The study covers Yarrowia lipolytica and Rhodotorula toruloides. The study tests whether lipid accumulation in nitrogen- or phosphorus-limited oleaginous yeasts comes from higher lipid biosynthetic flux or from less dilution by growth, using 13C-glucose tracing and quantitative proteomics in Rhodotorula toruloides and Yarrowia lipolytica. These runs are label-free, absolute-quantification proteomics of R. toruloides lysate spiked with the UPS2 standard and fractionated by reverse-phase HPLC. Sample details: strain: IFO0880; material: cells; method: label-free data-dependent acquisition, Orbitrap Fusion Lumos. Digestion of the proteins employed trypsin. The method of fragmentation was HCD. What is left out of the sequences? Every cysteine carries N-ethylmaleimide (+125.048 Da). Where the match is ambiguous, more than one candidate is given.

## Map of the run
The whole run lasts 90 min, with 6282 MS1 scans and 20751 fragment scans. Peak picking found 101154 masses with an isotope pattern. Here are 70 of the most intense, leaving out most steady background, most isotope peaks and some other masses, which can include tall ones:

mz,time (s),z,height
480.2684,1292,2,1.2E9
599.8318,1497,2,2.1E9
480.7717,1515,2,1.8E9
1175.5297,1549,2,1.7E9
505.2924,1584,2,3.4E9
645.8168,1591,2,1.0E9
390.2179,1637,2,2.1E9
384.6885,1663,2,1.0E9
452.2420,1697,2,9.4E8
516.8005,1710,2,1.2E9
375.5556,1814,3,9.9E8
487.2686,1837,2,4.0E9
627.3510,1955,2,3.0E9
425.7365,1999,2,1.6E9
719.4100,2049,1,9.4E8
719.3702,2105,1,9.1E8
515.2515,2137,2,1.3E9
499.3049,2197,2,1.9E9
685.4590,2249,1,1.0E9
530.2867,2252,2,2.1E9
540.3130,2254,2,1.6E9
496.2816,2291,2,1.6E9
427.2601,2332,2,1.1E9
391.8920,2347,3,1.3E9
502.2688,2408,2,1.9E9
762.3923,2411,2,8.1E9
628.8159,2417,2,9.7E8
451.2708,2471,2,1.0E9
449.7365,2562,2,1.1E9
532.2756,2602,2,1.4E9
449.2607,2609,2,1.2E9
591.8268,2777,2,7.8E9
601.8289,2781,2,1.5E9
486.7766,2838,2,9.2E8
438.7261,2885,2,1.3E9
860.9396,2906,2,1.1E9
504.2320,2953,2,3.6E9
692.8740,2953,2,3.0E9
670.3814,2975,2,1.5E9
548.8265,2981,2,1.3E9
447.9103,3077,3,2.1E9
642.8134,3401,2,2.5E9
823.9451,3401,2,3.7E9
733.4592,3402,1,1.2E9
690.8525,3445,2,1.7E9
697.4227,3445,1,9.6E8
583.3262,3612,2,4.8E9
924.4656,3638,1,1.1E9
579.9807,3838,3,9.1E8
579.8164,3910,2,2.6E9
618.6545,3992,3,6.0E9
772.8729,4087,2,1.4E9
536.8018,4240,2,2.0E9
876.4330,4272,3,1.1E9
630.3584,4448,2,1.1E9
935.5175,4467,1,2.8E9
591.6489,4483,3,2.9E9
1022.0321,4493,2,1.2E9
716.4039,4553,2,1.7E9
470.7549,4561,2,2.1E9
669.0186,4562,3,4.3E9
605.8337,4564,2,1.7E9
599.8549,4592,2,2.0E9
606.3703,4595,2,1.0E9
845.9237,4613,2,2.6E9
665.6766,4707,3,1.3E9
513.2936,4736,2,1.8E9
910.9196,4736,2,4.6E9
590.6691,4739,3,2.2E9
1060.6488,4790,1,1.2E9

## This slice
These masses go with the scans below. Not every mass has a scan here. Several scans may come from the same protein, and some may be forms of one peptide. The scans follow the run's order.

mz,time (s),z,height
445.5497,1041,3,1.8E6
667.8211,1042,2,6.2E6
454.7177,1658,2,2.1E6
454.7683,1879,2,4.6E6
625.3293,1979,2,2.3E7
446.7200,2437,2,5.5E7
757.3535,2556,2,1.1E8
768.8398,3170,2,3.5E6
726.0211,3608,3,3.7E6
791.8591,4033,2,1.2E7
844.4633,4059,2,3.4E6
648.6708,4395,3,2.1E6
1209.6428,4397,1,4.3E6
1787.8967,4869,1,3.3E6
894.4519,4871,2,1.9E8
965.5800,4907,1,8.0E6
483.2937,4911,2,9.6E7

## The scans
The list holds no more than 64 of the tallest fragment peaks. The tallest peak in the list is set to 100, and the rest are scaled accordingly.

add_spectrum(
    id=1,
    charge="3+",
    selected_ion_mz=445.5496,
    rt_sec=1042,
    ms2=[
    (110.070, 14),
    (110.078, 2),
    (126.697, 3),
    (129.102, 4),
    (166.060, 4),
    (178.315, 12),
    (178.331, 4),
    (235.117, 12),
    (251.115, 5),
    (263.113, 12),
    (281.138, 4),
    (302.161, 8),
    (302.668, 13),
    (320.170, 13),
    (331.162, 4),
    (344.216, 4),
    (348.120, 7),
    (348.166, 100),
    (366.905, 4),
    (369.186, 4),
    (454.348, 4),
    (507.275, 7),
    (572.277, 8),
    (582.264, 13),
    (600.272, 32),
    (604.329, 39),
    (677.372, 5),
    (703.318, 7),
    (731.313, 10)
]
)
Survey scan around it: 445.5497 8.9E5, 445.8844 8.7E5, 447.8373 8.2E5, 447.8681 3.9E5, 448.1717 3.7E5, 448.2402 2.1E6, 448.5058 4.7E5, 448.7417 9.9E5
Possible identities:
#1 RPDGSSMPSTATK - very likely, 90%
Source protein: Elongator complex protein 2 (AAT19DRAFT_14918, A0A2T0A963)
What each peak is: 507.28 -> y5 | 604.33 -> y6 | 302.67 -> y6++ | 369.19 -> b3 | 600.27 -> b6 | 731.31 -> b7 | 129.10 -> y1-H2O | 582.26 -> b6-H2O | 572.28 -> a6 | 703.32 -> a7

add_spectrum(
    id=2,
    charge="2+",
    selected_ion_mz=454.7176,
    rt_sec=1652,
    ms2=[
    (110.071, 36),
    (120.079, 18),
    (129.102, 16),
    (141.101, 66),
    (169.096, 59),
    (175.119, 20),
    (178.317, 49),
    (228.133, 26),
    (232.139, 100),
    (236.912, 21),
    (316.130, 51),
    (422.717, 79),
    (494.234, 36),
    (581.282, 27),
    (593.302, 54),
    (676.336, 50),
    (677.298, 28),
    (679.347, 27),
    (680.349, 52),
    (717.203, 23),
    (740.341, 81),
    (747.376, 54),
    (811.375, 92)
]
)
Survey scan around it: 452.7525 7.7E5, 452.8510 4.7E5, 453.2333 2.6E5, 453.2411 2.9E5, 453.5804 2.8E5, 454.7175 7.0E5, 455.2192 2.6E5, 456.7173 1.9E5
Possible identities:
#1 PAM[Oxidation]VFDGR - near certain, 99%
Source protein: UDP-glucose 6-dehydrogenase (FGENESH: predicted gene_18.7, A0A061BIQ6)
What each peak is: 175.12 -> y1 | 232.14 -> y2 | 494.23 -> y4 | 593.30 -> y5 | 740.34 -> y6 | 811.38 -> y7 | 169.10 -> b2 | 316.13 -> b3 | 677.30 -> b6 | 676.34 -> y6-CH4SO | 747.38 -> y7-CH4SO | 141.10 -> a2 | 422.72 -> p-CH4SO++ | 120.08 -> F immonium

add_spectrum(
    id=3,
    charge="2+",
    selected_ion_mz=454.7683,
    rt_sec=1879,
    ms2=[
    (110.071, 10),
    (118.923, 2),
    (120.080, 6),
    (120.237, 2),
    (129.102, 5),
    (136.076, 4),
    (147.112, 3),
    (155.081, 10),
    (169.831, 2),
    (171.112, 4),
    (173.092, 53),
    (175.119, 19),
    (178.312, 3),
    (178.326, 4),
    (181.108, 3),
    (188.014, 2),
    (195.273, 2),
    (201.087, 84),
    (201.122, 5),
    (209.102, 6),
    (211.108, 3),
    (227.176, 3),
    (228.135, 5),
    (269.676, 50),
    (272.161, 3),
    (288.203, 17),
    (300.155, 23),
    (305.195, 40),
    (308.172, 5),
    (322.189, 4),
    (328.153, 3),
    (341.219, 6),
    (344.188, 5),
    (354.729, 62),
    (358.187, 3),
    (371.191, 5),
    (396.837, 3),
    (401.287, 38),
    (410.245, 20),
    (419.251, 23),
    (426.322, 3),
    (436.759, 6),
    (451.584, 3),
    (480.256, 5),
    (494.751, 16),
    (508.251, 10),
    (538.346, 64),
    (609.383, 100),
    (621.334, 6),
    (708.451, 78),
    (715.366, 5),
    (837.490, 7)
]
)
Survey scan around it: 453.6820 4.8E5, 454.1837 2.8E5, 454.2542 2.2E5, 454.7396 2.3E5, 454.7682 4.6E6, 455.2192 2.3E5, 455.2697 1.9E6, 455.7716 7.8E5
Possible identities:
#1 AEVAHILR - near certain, 99%
Source protein: DUF4211 domain-containing protein (FGENESH: predicted gene_12.77, A0A0K3CS93)
What each peak is: 175.12 -> y1 | 288.20 -> y2 | 401.29 -> y3 | 538.35 -> y4 | 269.68 -> y4++ | 609.38 -> y5 | 305.20 -> y5++ | 708.45 -> y6 | 354.73 -> y6++ | 837.49 -> y7 | 419.25 -> y7++ | 201.09 -> b2 | 300.16 -> b3 | 371.19 -> b4 | 508.25 -> b5 | 621.33 -> b6 | 410.25 -> y7-H2O++ | 173.09 -> a2 | 272.16 -> a3 | 480.26 -> a5 | 171.11 -> int. VA | 181.11 -> int. AH-CO | 209.10 -> int. AH | 227.18 -> int. IL | 308.17 -> int. VAH | 322.19 -> int. AHI | 110.07 -> H immonium

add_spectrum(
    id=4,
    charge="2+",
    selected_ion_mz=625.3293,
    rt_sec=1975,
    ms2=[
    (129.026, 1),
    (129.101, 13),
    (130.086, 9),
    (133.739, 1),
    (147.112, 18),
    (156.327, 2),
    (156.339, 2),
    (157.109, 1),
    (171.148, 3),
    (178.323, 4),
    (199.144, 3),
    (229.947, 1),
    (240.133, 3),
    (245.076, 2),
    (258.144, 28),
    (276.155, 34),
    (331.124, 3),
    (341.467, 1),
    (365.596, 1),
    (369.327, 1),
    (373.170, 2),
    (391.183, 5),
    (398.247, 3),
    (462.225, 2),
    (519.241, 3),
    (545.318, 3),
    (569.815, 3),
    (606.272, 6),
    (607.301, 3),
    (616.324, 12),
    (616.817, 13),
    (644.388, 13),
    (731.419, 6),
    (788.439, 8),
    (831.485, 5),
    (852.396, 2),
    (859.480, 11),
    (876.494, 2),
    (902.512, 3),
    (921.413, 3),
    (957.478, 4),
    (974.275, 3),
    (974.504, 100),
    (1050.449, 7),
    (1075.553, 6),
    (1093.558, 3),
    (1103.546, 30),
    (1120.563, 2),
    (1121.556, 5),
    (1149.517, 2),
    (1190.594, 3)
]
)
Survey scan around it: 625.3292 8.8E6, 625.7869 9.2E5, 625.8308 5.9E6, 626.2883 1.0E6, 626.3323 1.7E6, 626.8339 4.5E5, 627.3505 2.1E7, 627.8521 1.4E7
Possible identities:
#1 RLQFVSGADEK - near certain, 99%
Source protein: Elongator complex protein 2 (AAT19DRAFT_14918, A0A2T0A963)
What each peak is: 147.11 -> y1 | 276.16 -> y2 | 391.18 -> y3 | 462.23 -> y4 | 519.24 -> y5 | 606.27 -> y6 | 1093.56 -> y10 | 398.25 -> b3 | 545.32 -> b4 | 644.39 -> b5 | 731.42 -> b6 | 788.44 -> b7 | 859.48 -> b8 | 974.50 -> b9 | 1103.55 -> b10 | 129.10 -> y1-H2O | 130.09 -> y1-NH3 | 258.14 -> y2-H2O | 373.17 -> y3-H2O | 1075.55 -> y10-H2O | 957.48 -> b9-NH3 | 831.49 -> a8 | 616.32 -> p-H2O++ | 616.82 -> p-NH3++ | 245.08 -> int. DE | 331.12 -> int. SGAD

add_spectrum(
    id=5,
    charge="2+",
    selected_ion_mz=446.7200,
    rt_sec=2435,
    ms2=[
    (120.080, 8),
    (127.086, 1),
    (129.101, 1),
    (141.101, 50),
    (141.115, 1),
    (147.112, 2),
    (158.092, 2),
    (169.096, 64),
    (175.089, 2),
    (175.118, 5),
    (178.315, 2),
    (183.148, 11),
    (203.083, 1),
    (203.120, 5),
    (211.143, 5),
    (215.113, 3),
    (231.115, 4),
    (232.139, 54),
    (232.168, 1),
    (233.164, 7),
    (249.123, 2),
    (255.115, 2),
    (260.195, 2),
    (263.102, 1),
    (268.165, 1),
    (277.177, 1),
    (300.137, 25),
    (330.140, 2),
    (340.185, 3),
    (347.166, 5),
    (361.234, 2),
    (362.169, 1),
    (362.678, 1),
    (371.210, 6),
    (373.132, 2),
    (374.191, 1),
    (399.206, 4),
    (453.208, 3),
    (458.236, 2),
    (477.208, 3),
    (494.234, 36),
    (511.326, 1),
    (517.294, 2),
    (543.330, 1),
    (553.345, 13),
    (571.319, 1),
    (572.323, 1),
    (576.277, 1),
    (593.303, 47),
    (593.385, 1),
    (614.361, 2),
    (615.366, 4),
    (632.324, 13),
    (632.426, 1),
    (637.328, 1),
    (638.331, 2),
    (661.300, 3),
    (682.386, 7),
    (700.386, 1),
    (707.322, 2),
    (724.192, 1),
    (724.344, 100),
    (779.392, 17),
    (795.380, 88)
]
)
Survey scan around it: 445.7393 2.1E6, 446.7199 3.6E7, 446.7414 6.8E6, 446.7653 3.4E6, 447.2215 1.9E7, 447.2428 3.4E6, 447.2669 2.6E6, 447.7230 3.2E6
Compared with scan 2, this peptide measures about 16.00 Da lighter. The peaks in common include scan 2's b2, y1, y2, y4 and y5. Moved by the same mass: that scan's b3 to 300.14, b6 to 661.30, y6 to 724.34, y7 to 795.38.
Possible identities:
#1 PAMVFDGR - near certain, 99%
Source protein: UDP-glucose 6-dehydrogenase (FGENESH: predicted gene_18.7, A0A061BIQ6)
What each peak is: 175.12 -> y1 | 232.14 -> y2 | 347.17 -> y3 | 494.23 -> y4 | 593.30 -> y5 | 724.34 -> y6 | 362.68 -> y6++ | 795.38 -> y7 | 169.10 -> b2 | 300.14 -> b3 | 399.21 -> b4 | 661.30 -> b6 | 158.09 -> y1-NH3 | 215.11 -> y2-NH3 | 330.14 -> y3-NH3 | 477.21 -> y4-NH3 | 576.28 -> y5-NH3 | 707.32 -> y6-NH3 | 141.10 -> a2 | 371.21 -> a4 | 175.09 -> int. AM-CO | 203.08 -> int. AM | 203.12 -> int. MV-CO | 231.12 -> int. MV | 263.10 -> int. FD | 362.17 -> int. VFD | 120.08 -> F immonium

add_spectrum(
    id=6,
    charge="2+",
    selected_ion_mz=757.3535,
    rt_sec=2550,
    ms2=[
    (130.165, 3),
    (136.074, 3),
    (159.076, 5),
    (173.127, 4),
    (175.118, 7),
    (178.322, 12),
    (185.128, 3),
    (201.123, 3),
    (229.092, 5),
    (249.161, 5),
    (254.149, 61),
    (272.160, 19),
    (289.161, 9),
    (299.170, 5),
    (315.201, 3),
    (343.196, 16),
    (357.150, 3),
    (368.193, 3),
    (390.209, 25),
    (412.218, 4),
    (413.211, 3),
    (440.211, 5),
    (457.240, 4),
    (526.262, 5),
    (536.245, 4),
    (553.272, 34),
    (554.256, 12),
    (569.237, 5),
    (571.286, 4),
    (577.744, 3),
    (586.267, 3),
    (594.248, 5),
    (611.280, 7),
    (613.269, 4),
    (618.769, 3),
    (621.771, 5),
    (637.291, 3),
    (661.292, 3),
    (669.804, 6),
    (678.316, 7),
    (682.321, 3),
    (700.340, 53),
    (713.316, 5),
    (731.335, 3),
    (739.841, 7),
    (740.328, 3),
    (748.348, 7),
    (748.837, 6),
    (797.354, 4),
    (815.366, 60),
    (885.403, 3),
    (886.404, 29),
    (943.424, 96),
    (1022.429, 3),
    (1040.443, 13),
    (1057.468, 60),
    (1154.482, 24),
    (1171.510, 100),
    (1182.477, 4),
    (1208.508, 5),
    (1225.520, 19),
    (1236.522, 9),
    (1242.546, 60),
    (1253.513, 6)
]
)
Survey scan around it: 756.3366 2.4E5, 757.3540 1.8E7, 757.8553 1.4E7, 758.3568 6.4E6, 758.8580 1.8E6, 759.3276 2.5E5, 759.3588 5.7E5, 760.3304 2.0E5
Possible identities:
#1 ASLANNGADFYTNR - near certain, 99%
Source protein: mannan endo-1,4-beta-mannosidase (FGENESH: predicted gene_14.27, A0A0K3CTR6)
What each peak is: 175.12 -> y1 | 289.16 -> y2 | 390.21 -> y3 | 553.27 -> y4 | 700.34 -> y5 | 815.37 -> y6 | 886.40 -> y7 | 943.42 -> y8 | 1057.47 -> y9 | 1171.51 -> y10 | 1242.55 -> y11 | 621.77 -> y11++ | 678.32 -> y12++ | 159.08 -> b2 | 272.16 -> b3 | 343.20 -> b4 | 457.24 -> b5 | 571.29 -> b6 | 536.25 -> y4-NH3 | 1040.44 -> y9-NH3 | 1154.48 -> y10-NH3 | 577.74 -> y10-NH3++ | 1225.52 -> y11-NH3 | 613.27 -> y11-NH3++ | 669.80 -> y12-NH3++ | 713.32 -> y13-NH3++ | 254.15 -> b3-H2O | 440.21 -> b5-NH3 | 554.26 -> b6-NH3 | 611.28 -> b7-NH3 | 1208.51 -> b12-NH3 | 315.20 -> a4 | 748.35 -> p-H2O++ | 748.84 -> p-NH3++ | 173.13 -> int. SL-CO | 185.13 -> int. LA | 201.12 -> int. SL | 229.09 -> int. NN | 299.17 -> int. LAN | 357.15 -> int. ANNG | 413.21 -> int. LANN | 136.07 -> Y immonium

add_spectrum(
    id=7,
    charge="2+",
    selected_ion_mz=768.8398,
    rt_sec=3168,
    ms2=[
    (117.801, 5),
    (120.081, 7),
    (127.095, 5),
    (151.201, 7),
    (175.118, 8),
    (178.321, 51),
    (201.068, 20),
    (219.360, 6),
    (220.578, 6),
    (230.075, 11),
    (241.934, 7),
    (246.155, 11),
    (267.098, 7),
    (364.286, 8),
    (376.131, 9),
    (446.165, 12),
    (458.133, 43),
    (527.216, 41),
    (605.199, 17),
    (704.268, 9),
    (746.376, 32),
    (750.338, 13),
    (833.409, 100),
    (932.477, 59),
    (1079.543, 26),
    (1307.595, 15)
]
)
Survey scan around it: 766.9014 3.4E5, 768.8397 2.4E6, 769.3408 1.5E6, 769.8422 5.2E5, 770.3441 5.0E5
Possible identities:
#1 NDCFVSGDATGVAR - near certain, 99%
Source protein: Elongator complex protein 2 (AAT19DRAFT_14918, A0A2T0A963)
What each peak is: 175.12 -> y1 | 246.16 -> y2 | 746.38 -> y8 | 833.41 -> y9 | 932.48 -> y10 | 1079.54 -> y11 | 1307.60 -> y12 | 230.08 -> b2 | 458.13 -> b3 | 605.20 -> b4 | 704.27 -> b5 | 376.13 -> int. CF | 120.08 -> F immonium

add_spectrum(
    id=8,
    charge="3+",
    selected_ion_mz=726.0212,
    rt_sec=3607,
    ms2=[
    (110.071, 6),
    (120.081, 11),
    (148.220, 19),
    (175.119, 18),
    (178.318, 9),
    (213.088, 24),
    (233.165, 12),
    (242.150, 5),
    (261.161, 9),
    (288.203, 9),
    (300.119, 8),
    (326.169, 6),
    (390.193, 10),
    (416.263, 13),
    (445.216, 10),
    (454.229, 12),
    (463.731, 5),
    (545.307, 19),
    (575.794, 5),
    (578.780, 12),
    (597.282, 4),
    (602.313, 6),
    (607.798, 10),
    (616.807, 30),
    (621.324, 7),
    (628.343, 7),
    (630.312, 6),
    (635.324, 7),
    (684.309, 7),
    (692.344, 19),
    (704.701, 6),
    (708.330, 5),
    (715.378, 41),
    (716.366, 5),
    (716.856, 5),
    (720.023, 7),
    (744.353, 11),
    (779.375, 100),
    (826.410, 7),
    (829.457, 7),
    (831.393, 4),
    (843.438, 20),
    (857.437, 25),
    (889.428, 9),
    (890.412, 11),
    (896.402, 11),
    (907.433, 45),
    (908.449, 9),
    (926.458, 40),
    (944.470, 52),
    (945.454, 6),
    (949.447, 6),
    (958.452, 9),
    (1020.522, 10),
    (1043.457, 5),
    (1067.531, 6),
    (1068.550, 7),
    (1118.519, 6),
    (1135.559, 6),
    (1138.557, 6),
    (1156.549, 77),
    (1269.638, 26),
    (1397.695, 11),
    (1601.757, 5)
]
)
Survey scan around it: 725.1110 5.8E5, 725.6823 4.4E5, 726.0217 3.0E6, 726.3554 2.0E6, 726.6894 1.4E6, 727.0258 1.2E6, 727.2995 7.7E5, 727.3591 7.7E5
Possible identities:
#1 IFTMHGGLSPDLQSM[Oxidation]EQIR - near certain, 99%
Source protein: Serine/threonine-protein phosphatase (AAT19DRAFT_11453, A0A061BFT5)
What each peak is: 175.12 -> y1 | 288.20 -> y2 | 416.26 -> y3 | 545.31 -> y4 | 692.34 -> y5 | 779.38 -> y6 | 390.19 -> y6++ | 907.43 -> y7 | 1020.52 -> y8 | 1135.56 -> y9 | 616.81 -> y10++ | 716.86 -> y12++ | 958.45 -> y17++ | 261.16 -> b2 | 630.31 -> b5 | 744.35 -> b7 | 857.44 -> b8 | 944.47 -> b9 | 1156.55 -> b11 | 578.78 -> b11++ | 1269.64 -> b12 | 635.32 -> b12++ | 1397.70 -> b13 | 628.34 -> y5-CH4SO | 715.38 -> y6-CH4SO | 843.44 -> y7-CH4SO | 889.43 -> y7-H2O | 890.41 -> y7-NH3 | 445.22 -> y7-H2O++ | 1118.52 -> y9-NH3 | 607.80 -> y10-H2O++ | 949.45 -> y17-H2O++ | 926.46 -> b9-H2O | 463.73 -> b9-H2O++ | 233.17 -> a2 | 602.31 -> a5 | 720.02 -> p-H2O+++ | 213.09 -> int. PD | 242.15 -> int. LQ | 300.12 -> int. SPD | 454.23 -> int. PDLQ | 110.07 -> H immonium | 120.08 -> F immonium

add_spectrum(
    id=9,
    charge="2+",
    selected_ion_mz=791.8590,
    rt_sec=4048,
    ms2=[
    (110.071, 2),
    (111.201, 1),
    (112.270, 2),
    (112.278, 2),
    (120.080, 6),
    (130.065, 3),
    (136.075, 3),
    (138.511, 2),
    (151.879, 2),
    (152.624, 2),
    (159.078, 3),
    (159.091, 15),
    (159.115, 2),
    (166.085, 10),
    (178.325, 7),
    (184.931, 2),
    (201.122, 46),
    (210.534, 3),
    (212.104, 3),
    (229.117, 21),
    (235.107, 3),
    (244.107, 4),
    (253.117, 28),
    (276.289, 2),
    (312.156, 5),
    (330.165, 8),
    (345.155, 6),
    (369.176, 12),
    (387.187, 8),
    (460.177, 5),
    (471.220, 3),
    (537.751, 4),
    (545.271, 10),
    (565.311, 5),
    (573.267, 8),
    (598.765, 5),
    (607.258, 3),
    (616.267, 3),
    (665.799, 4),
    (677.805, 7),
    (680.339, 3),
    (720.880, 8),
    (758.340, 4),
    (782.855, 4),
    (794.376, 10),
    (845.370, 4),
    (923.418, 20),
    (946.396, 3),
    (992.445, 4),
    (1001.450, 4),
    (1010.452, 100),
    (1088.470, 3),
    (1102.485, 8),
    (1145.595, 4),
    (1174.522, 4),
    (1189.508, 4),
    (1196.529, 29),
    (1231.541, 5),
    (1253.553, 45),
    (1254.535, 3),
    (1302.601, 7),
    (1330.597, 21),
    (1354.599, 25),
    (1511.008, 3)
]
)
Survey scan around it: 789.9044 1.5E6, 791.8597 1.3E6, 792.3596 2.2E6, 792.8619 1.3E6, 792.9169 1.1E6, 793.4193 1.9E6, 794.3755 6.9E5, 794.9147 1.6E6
Possible identities:
#1 DITGWSENDRGVSF - near certain, 99%
Source protein: Serine/threonine-protein phosphatase (AAT19DRAFT_11453, A0A061BFT5)
What each peak is: 166.09 -> y1 | 253.12 -> y2 | 565.31 -> y5 | 680.34 -> y6 | 794.38 -> y7 | 923.42 -> y8 | 1010.45 -> y9 | 1196.53 -> y10 | 598.77 -> y10++ | 1253.55 -> y11 | 1354.60 -> y12 | 677.81 -> y12++ | 229.12 -> b2 | 330.17 -> b3 | 387.19 -> b4 | 573.27 -> b5 | 1174.52 -> b10 | 1231.54 -> b11 | 616.27 -> b11++ | 1330.60 -> b12 | 665.80 -> b12++ | 235.11 -> y2-H2O | 992.45 -> y9-H2O | 312.16 -> b3-H2O | 369.18 -> b4-H2O | 607.26 -> b11-H2O++ | 201.12 -> a2 | 545.27 -> a5 | 1302.60 -> a12 | 782.86 -> p-H2O++ | 159.08 -> int. TG | 244.11 -> int. GW | 345.16 -> int. TGW | 120.08 -> F immonium | 159.09 -> W immonium

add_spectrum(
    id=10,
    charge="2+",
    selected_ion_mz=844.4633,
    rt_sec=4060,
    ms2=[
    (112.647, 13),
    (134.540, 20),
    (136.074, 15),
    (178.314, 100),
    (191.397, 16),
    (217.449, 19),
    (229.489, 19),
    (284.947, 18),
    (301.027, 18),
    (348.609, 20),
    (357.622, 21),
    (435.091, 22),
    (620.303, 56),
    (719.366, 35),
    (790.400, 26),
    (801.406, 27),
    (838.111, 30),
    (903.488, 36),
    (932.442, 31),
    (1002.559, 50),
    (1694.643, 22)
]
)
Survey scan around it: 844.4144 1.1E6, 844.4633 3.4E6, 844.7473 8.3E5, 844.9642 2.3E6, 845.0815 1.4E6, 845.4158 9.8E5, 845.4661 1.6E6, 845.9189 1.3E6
Possible identities:
#1 LPSSTSLVLAVGGTETR - very likely, 90%
Source protein: Elongator complex protein 2 (AAT19DRAFT_14918, A0A2T0A963)
What each peak is: 620.30 -> y6 | 719.37 -> y7 | 790.40 -> y8 | 903.49 -> y9 | 1002.56 -> y10

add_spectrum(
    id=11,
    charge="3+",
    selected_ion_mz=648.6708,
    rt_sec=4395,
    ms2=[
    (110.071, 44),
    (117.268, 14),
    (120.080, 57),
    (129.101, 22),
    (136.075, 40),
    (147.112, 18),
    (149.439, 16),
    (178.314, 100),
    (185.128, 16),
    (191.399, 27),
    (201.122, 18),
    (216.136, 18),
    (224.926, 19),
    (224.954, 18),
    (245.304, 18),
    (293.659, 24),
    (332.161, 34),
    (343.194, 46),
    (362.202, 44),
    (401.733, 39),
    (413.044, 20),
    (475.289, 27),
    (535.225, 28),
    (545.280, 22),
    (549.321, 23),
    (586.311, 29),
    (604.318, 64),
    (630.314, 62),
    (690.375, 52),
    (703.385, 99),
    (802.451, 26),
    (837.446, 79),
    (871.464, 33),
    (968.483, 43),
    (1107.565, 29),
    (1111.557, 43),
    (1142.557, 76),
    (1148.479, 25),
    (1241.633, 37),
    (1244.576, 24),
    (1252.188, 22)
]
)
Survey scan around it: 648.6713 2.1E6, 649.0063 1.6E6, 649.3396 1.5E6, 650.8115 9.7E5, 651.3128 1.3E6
Possible identities:
#1 RFAQTVVSSMFNTITNK - near certain, 98%
Source protein: UDP-glucose 6-dehydrogenase (FGENESH: predicted gene_18.7, A0A061BIQ6)
What each peak is: 147.11 -> y1 | 362.20 -> y3 | 475.29 -> y4 | 690.38 -> y6 | 837.45 -> y7 | 968.48 -> y8 | 1142.56 -> y10 | 604.32 -> b5 | 703.39 -> b6 | 802.45 -> b7 | 401.73 -> b7++ | 1107.57 -> b10 | 129.10 -> y1-H2O | 586.31 -> b5-H2O | 293.66 -> b5-H2O++ | 343.19 -> b6-H2O++ | 545.28 -> b10-H2O++ | 201.12 -> int. TV | 120.08 -> F immonium

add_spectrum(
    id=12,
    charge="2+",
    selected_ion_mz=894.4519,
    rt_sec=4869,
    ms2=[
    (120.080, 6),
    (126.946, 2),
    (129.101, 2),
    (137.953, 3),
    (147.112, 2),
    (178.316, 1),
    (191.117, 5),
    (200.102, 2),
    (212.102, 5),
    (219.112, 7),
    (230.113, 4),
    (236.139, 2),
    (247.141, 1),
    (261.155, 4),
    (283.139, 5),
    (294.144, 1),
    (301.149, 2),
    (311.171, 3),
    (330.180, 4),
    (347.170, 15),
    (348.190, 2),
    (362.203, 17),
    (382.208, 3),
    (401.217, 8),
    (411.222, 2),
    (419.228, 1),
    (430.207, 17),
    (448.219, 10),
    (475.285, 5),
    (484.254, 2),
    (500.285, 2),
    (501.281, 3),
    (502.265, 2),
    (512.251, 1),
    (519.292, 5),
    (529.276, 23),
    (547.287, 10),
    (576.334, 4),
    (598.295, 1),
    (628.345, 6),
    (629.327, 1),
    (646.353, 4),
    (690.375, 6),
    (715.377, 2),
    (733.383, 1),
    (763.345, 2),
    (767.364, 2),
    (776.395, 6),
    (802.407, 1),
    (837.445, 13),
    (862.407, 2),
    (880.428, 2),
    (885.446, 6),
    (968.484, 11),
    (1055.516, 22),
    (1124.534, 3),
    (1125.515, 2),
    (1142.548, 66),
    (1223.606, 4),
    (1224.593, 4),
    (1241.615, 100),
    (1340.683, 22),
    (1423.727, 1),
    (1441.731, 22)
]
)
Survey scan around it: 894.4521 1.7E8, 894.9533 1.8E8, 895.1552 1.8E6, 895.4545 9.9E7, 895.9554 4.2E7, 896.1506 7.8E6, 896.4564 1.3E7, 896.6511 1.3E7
Against scan 11, the neutral mass is about 156.10 Da lighter. The peaks in common include that scan's y1, y3, y4, y6, y7, y8 and y10. Moved by the same mass: that scan's b5 to 448.22 (b4 here), b6 to 547.29 (b5 here), b7 to 646.35 (b6 here).
Possible identities:
#1 FAQTVVSSMFNTITNK - near certain, 99%
Source protein: UDP-glucose 6-dehydrogenase (FGENESH: predicted gene_18.7, A0A061BIQ6)
What each peak is: 147.11 -> y1 | 261.16 -> y2 | 362.20 -> y3 | 475.29 -> y4 | 576.33 -> y5 | 690.38 -> y6 | 837.45 -> y7 | 968.48 -> y8 | 1055.52 -> y9 | 1142.55 -> y10 | 1241.62 -> y11 | 1340.68 -> y12 | 1441.73 -> y13 | 219.11 -> b2 | 347.17 -> b3 | 448.22 -> b4 | 547.29 -> b5 | 646.35 -> b6 | 733.38 -> b7 | 129.10 -> y1-H2O | 1124.53 -> y10-H2O | 1125.52 -> y10-NH3 | 1223.61 -> y11-H2O | 1224.59 -> y11-NH3 | 1423.73 -> y13-H2O | 776.40 -> y14-H2O++ | 430.21 -> b4-H2O | 529.28 -> b5-H2O | 628.35 -> b6-H2O | 629.33 -> b6-NH3 | 715.38 -> b7-H2O | 802.41 -> b8-H2O | 191.12 -> a2 | 519.29 -> a5 | 885.45 -> p-H2O++ | 200.10 -> int. AQ | 212.10 -> int. QT-H2O | 230.11 -> int. QT | 283.14 -> int. AQT-H2O | 301.15 -> int. AQT | 120.08 -> F immonium

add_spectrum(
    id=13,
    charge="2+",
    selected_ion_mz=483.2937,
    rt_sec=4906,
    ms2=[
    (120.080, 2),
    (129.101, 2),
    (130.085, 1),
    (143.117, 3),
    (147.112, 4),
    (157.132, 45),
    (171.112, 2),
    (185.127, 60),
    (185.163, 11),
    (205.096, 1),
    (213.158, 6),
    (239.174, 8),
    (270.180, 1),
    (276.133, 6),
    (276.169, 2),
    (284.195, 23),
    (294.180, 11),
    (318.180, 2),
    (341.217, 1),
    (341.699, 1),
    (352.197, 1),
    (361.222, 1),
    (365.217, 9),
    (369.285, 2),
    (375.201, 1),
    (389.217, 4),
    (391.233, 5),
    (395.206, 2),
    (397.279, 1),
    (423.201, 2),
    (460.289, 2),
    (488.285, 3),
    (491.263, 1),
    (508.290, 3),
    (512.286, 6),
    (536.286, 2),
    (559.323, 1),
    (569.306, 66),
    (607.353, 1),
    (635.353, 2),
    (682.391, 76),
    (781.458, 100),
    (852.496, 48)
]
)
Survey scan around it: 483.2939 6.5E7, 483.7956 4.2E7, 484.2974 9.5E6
Possible identities:
#1 LAVLGFAFK - near certain, 99%
Source protein: UDP-glucose 6-dehydrogenase (FGENESH: predicted gene_18.7, A0A061BIQ6)
What each peak is: 147.11 -> y1 | 294.18 -> y2 | 365.22 -> y3 | 512.29 -> y4 | 569.31 -> y5 | 682.39 -> y6 | 341.70 -> y6++ | 781.46 -> y7 | 391.23 -> y7++ | 852.50 -> y8 | 185.13 -> b2 | 284.20 -> b3 | 397.28 -> b4 | 129.10 -> y1-H2O | 130.09 -> y1-NH3 | 276.17 -> y2-H2O | 157.13 -> a2 | 369.29 -> a4 | 143.12 -> int. AV-CO | 171.11 -> int. AV | 185.16 -> int. VL-CO | 205.10 -> int. GF | 213.16 -> int. VL | 270.18 -> int. VLG | 276.13 -> int. GFA | 318.18 -> int. LGF | 341.22 -> int. AVLG | 389.22 -> int. LGFA | 423.20 -> int. GFAF | 120.08 -> F immonium

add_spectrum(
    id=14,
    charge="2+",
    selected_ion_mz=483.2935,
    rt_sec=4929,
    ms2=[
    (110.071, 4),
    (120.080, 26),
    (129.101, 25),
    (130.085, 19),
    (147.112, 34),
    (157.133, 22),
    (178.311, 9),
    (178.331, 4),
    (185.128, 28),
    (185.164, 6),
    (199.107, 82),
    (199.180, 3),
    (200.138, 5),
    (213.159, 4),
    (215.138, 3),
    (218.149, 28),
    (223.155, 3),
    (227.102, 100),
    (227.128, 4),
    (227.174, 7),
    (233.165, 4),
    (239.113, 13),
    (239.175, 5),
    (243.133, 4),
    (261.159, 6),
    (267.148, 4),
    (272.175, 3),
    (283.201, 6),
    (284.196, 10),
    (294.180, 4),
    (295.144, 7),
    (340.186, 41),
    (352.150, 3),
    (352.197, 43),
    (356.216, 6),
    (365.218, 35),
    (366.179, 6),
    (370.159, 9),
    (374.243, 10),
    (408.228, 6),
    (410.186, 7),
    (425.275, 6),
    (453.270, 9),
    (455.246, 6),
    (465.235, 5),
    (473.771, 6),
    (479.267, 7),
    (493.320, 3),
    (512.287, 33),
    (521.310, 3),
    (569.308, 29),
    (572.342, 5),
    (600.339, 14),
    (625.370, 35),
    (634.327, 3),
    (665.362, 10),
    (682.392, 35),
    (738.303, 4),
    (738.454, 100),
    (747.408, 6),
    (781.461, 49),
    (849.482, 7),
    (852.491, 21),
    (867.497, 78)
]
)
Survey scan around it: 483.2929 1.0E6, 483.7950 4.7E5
Same precursor as scan 13 and at about the same time. Recurring here: scan 13's y1, y2, y3, y4, y5, y6, y7 and y8.
Possible identities:
#1 LAVLGFAFK - near certain, 99%
Source protein: UDP-glucose 6-dehydrogenase (FGENESH: predicted gene_18.7, A0A061BIQ6)
What each peak is: 147.11 -> y1 | 294.18 -> y2 | 365.22 -> y3 | 512.29 -> y4 | 569.31 -> y5 | 682.39 -> y6 | 781.46 -> y7 | 852.49 -> y8 | 185.13 -> b2 | 284.20 -> b3 | 129.10 -> y1-H2O | 130.09 -> y1-NH3 | 665.36 -> y6-NH3 | 157.13 -> a2 | 366.18 -> int. FAF | 120.08 -> F immonium

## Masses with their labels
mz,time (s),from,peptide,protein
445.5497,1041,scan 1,RPDGSSMPSTATK,Elongator complex protein 2 (A0A2T0A963)
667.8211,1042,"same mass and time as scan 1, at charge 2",RPDGSSMPSTATK,Elongator complex protein 2 (A0A2T0A963)
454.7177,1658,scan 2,PAM[Oxidation]VFDGR,UDP-glucose 6-dehydrogenase (A0A061BIQ6)
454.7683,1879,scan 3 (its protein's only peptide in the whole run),AEVAHILR,DUF4211 domain-containing protein (A0A0K3CS93) (rests on one peptide)
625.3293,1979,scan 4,RLQFVSGADEK,Elongator complex protein 2 (A0A2T0A963)
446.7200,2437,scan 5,PAMVFDGR,UDP-glucose 6-dehydrogenase (A0A061BIQ6)
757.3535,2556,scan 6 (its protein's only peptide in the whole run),ASLANNGADFYTNR,"mannan endo-1,4-beta-mannosidase (A0A0K3CTR6) (rests on one peptide)"
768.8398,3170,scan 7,NDCFVSGDATGVAR,Elongator complex protein 2 (A0A2T0A963)
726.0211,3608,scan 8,IFTMHGGLSPDLQSM[Oxidation]EQIR,Serine/threonine-protein phosphatase (A0A061BFT5)
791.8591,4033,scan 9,DITGWSENDRGVSF,Serine/threonine-protein phosphatase (A0A061BFT5)
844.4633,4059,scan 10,LPSSTSLVLAVGGTETR,Elongator complex protein 2 (A0A2T0A963)
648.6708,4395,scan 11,RFAQTVVSSMFNTITNK,UDP-glucose 6-dehydrogenase (A0A061BIQ6)
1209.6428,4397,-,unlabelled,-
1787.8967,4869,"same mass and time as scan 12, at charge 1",FAQTVVSSMFNTITNK,UDP-glucose 6-dehydrogenase (A0A061BIQ6)
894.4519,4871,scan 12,FAQTVVSSMFNTITNK,UDP-glucose 6-dehydrogenase (A0A061BIQ6)
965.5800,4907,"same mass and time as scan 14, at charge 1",LAVLGFAFK,UDP-glucose 6-dehydrogenase (A0A061BIQ6)
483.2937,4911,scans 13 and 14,LAVLGFAFK,UDP-glucose 6-dehydrogenase (A0A061BIQ6)

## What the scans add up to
- Scans 1, 4, 7 and 10: 4 peptides of Elongator complex protein 2 (AAT19DRAFT_14918, A0A2T0A963). These scans cover residues 81-94, 175-191, 268-280 and 521-531 of its 860 residues.
- Scans 2, 5, 11, 12, 13 and 14: 4 peptides of UDP-glucose 6-dehydrogenase (FGENESH: predicted gene_18.7, A0A061BIQ6). These scans cover residues 319-335, 337-345 and 442-449 of its 473 residues.
- Scans 8 and 9: 2 peptides of Serine/threonine-protein phosphatase (AAT19DRAFT_11453, A0A061BFT5). These scans cover residues 170-188 and 213-226 of its 328 residues.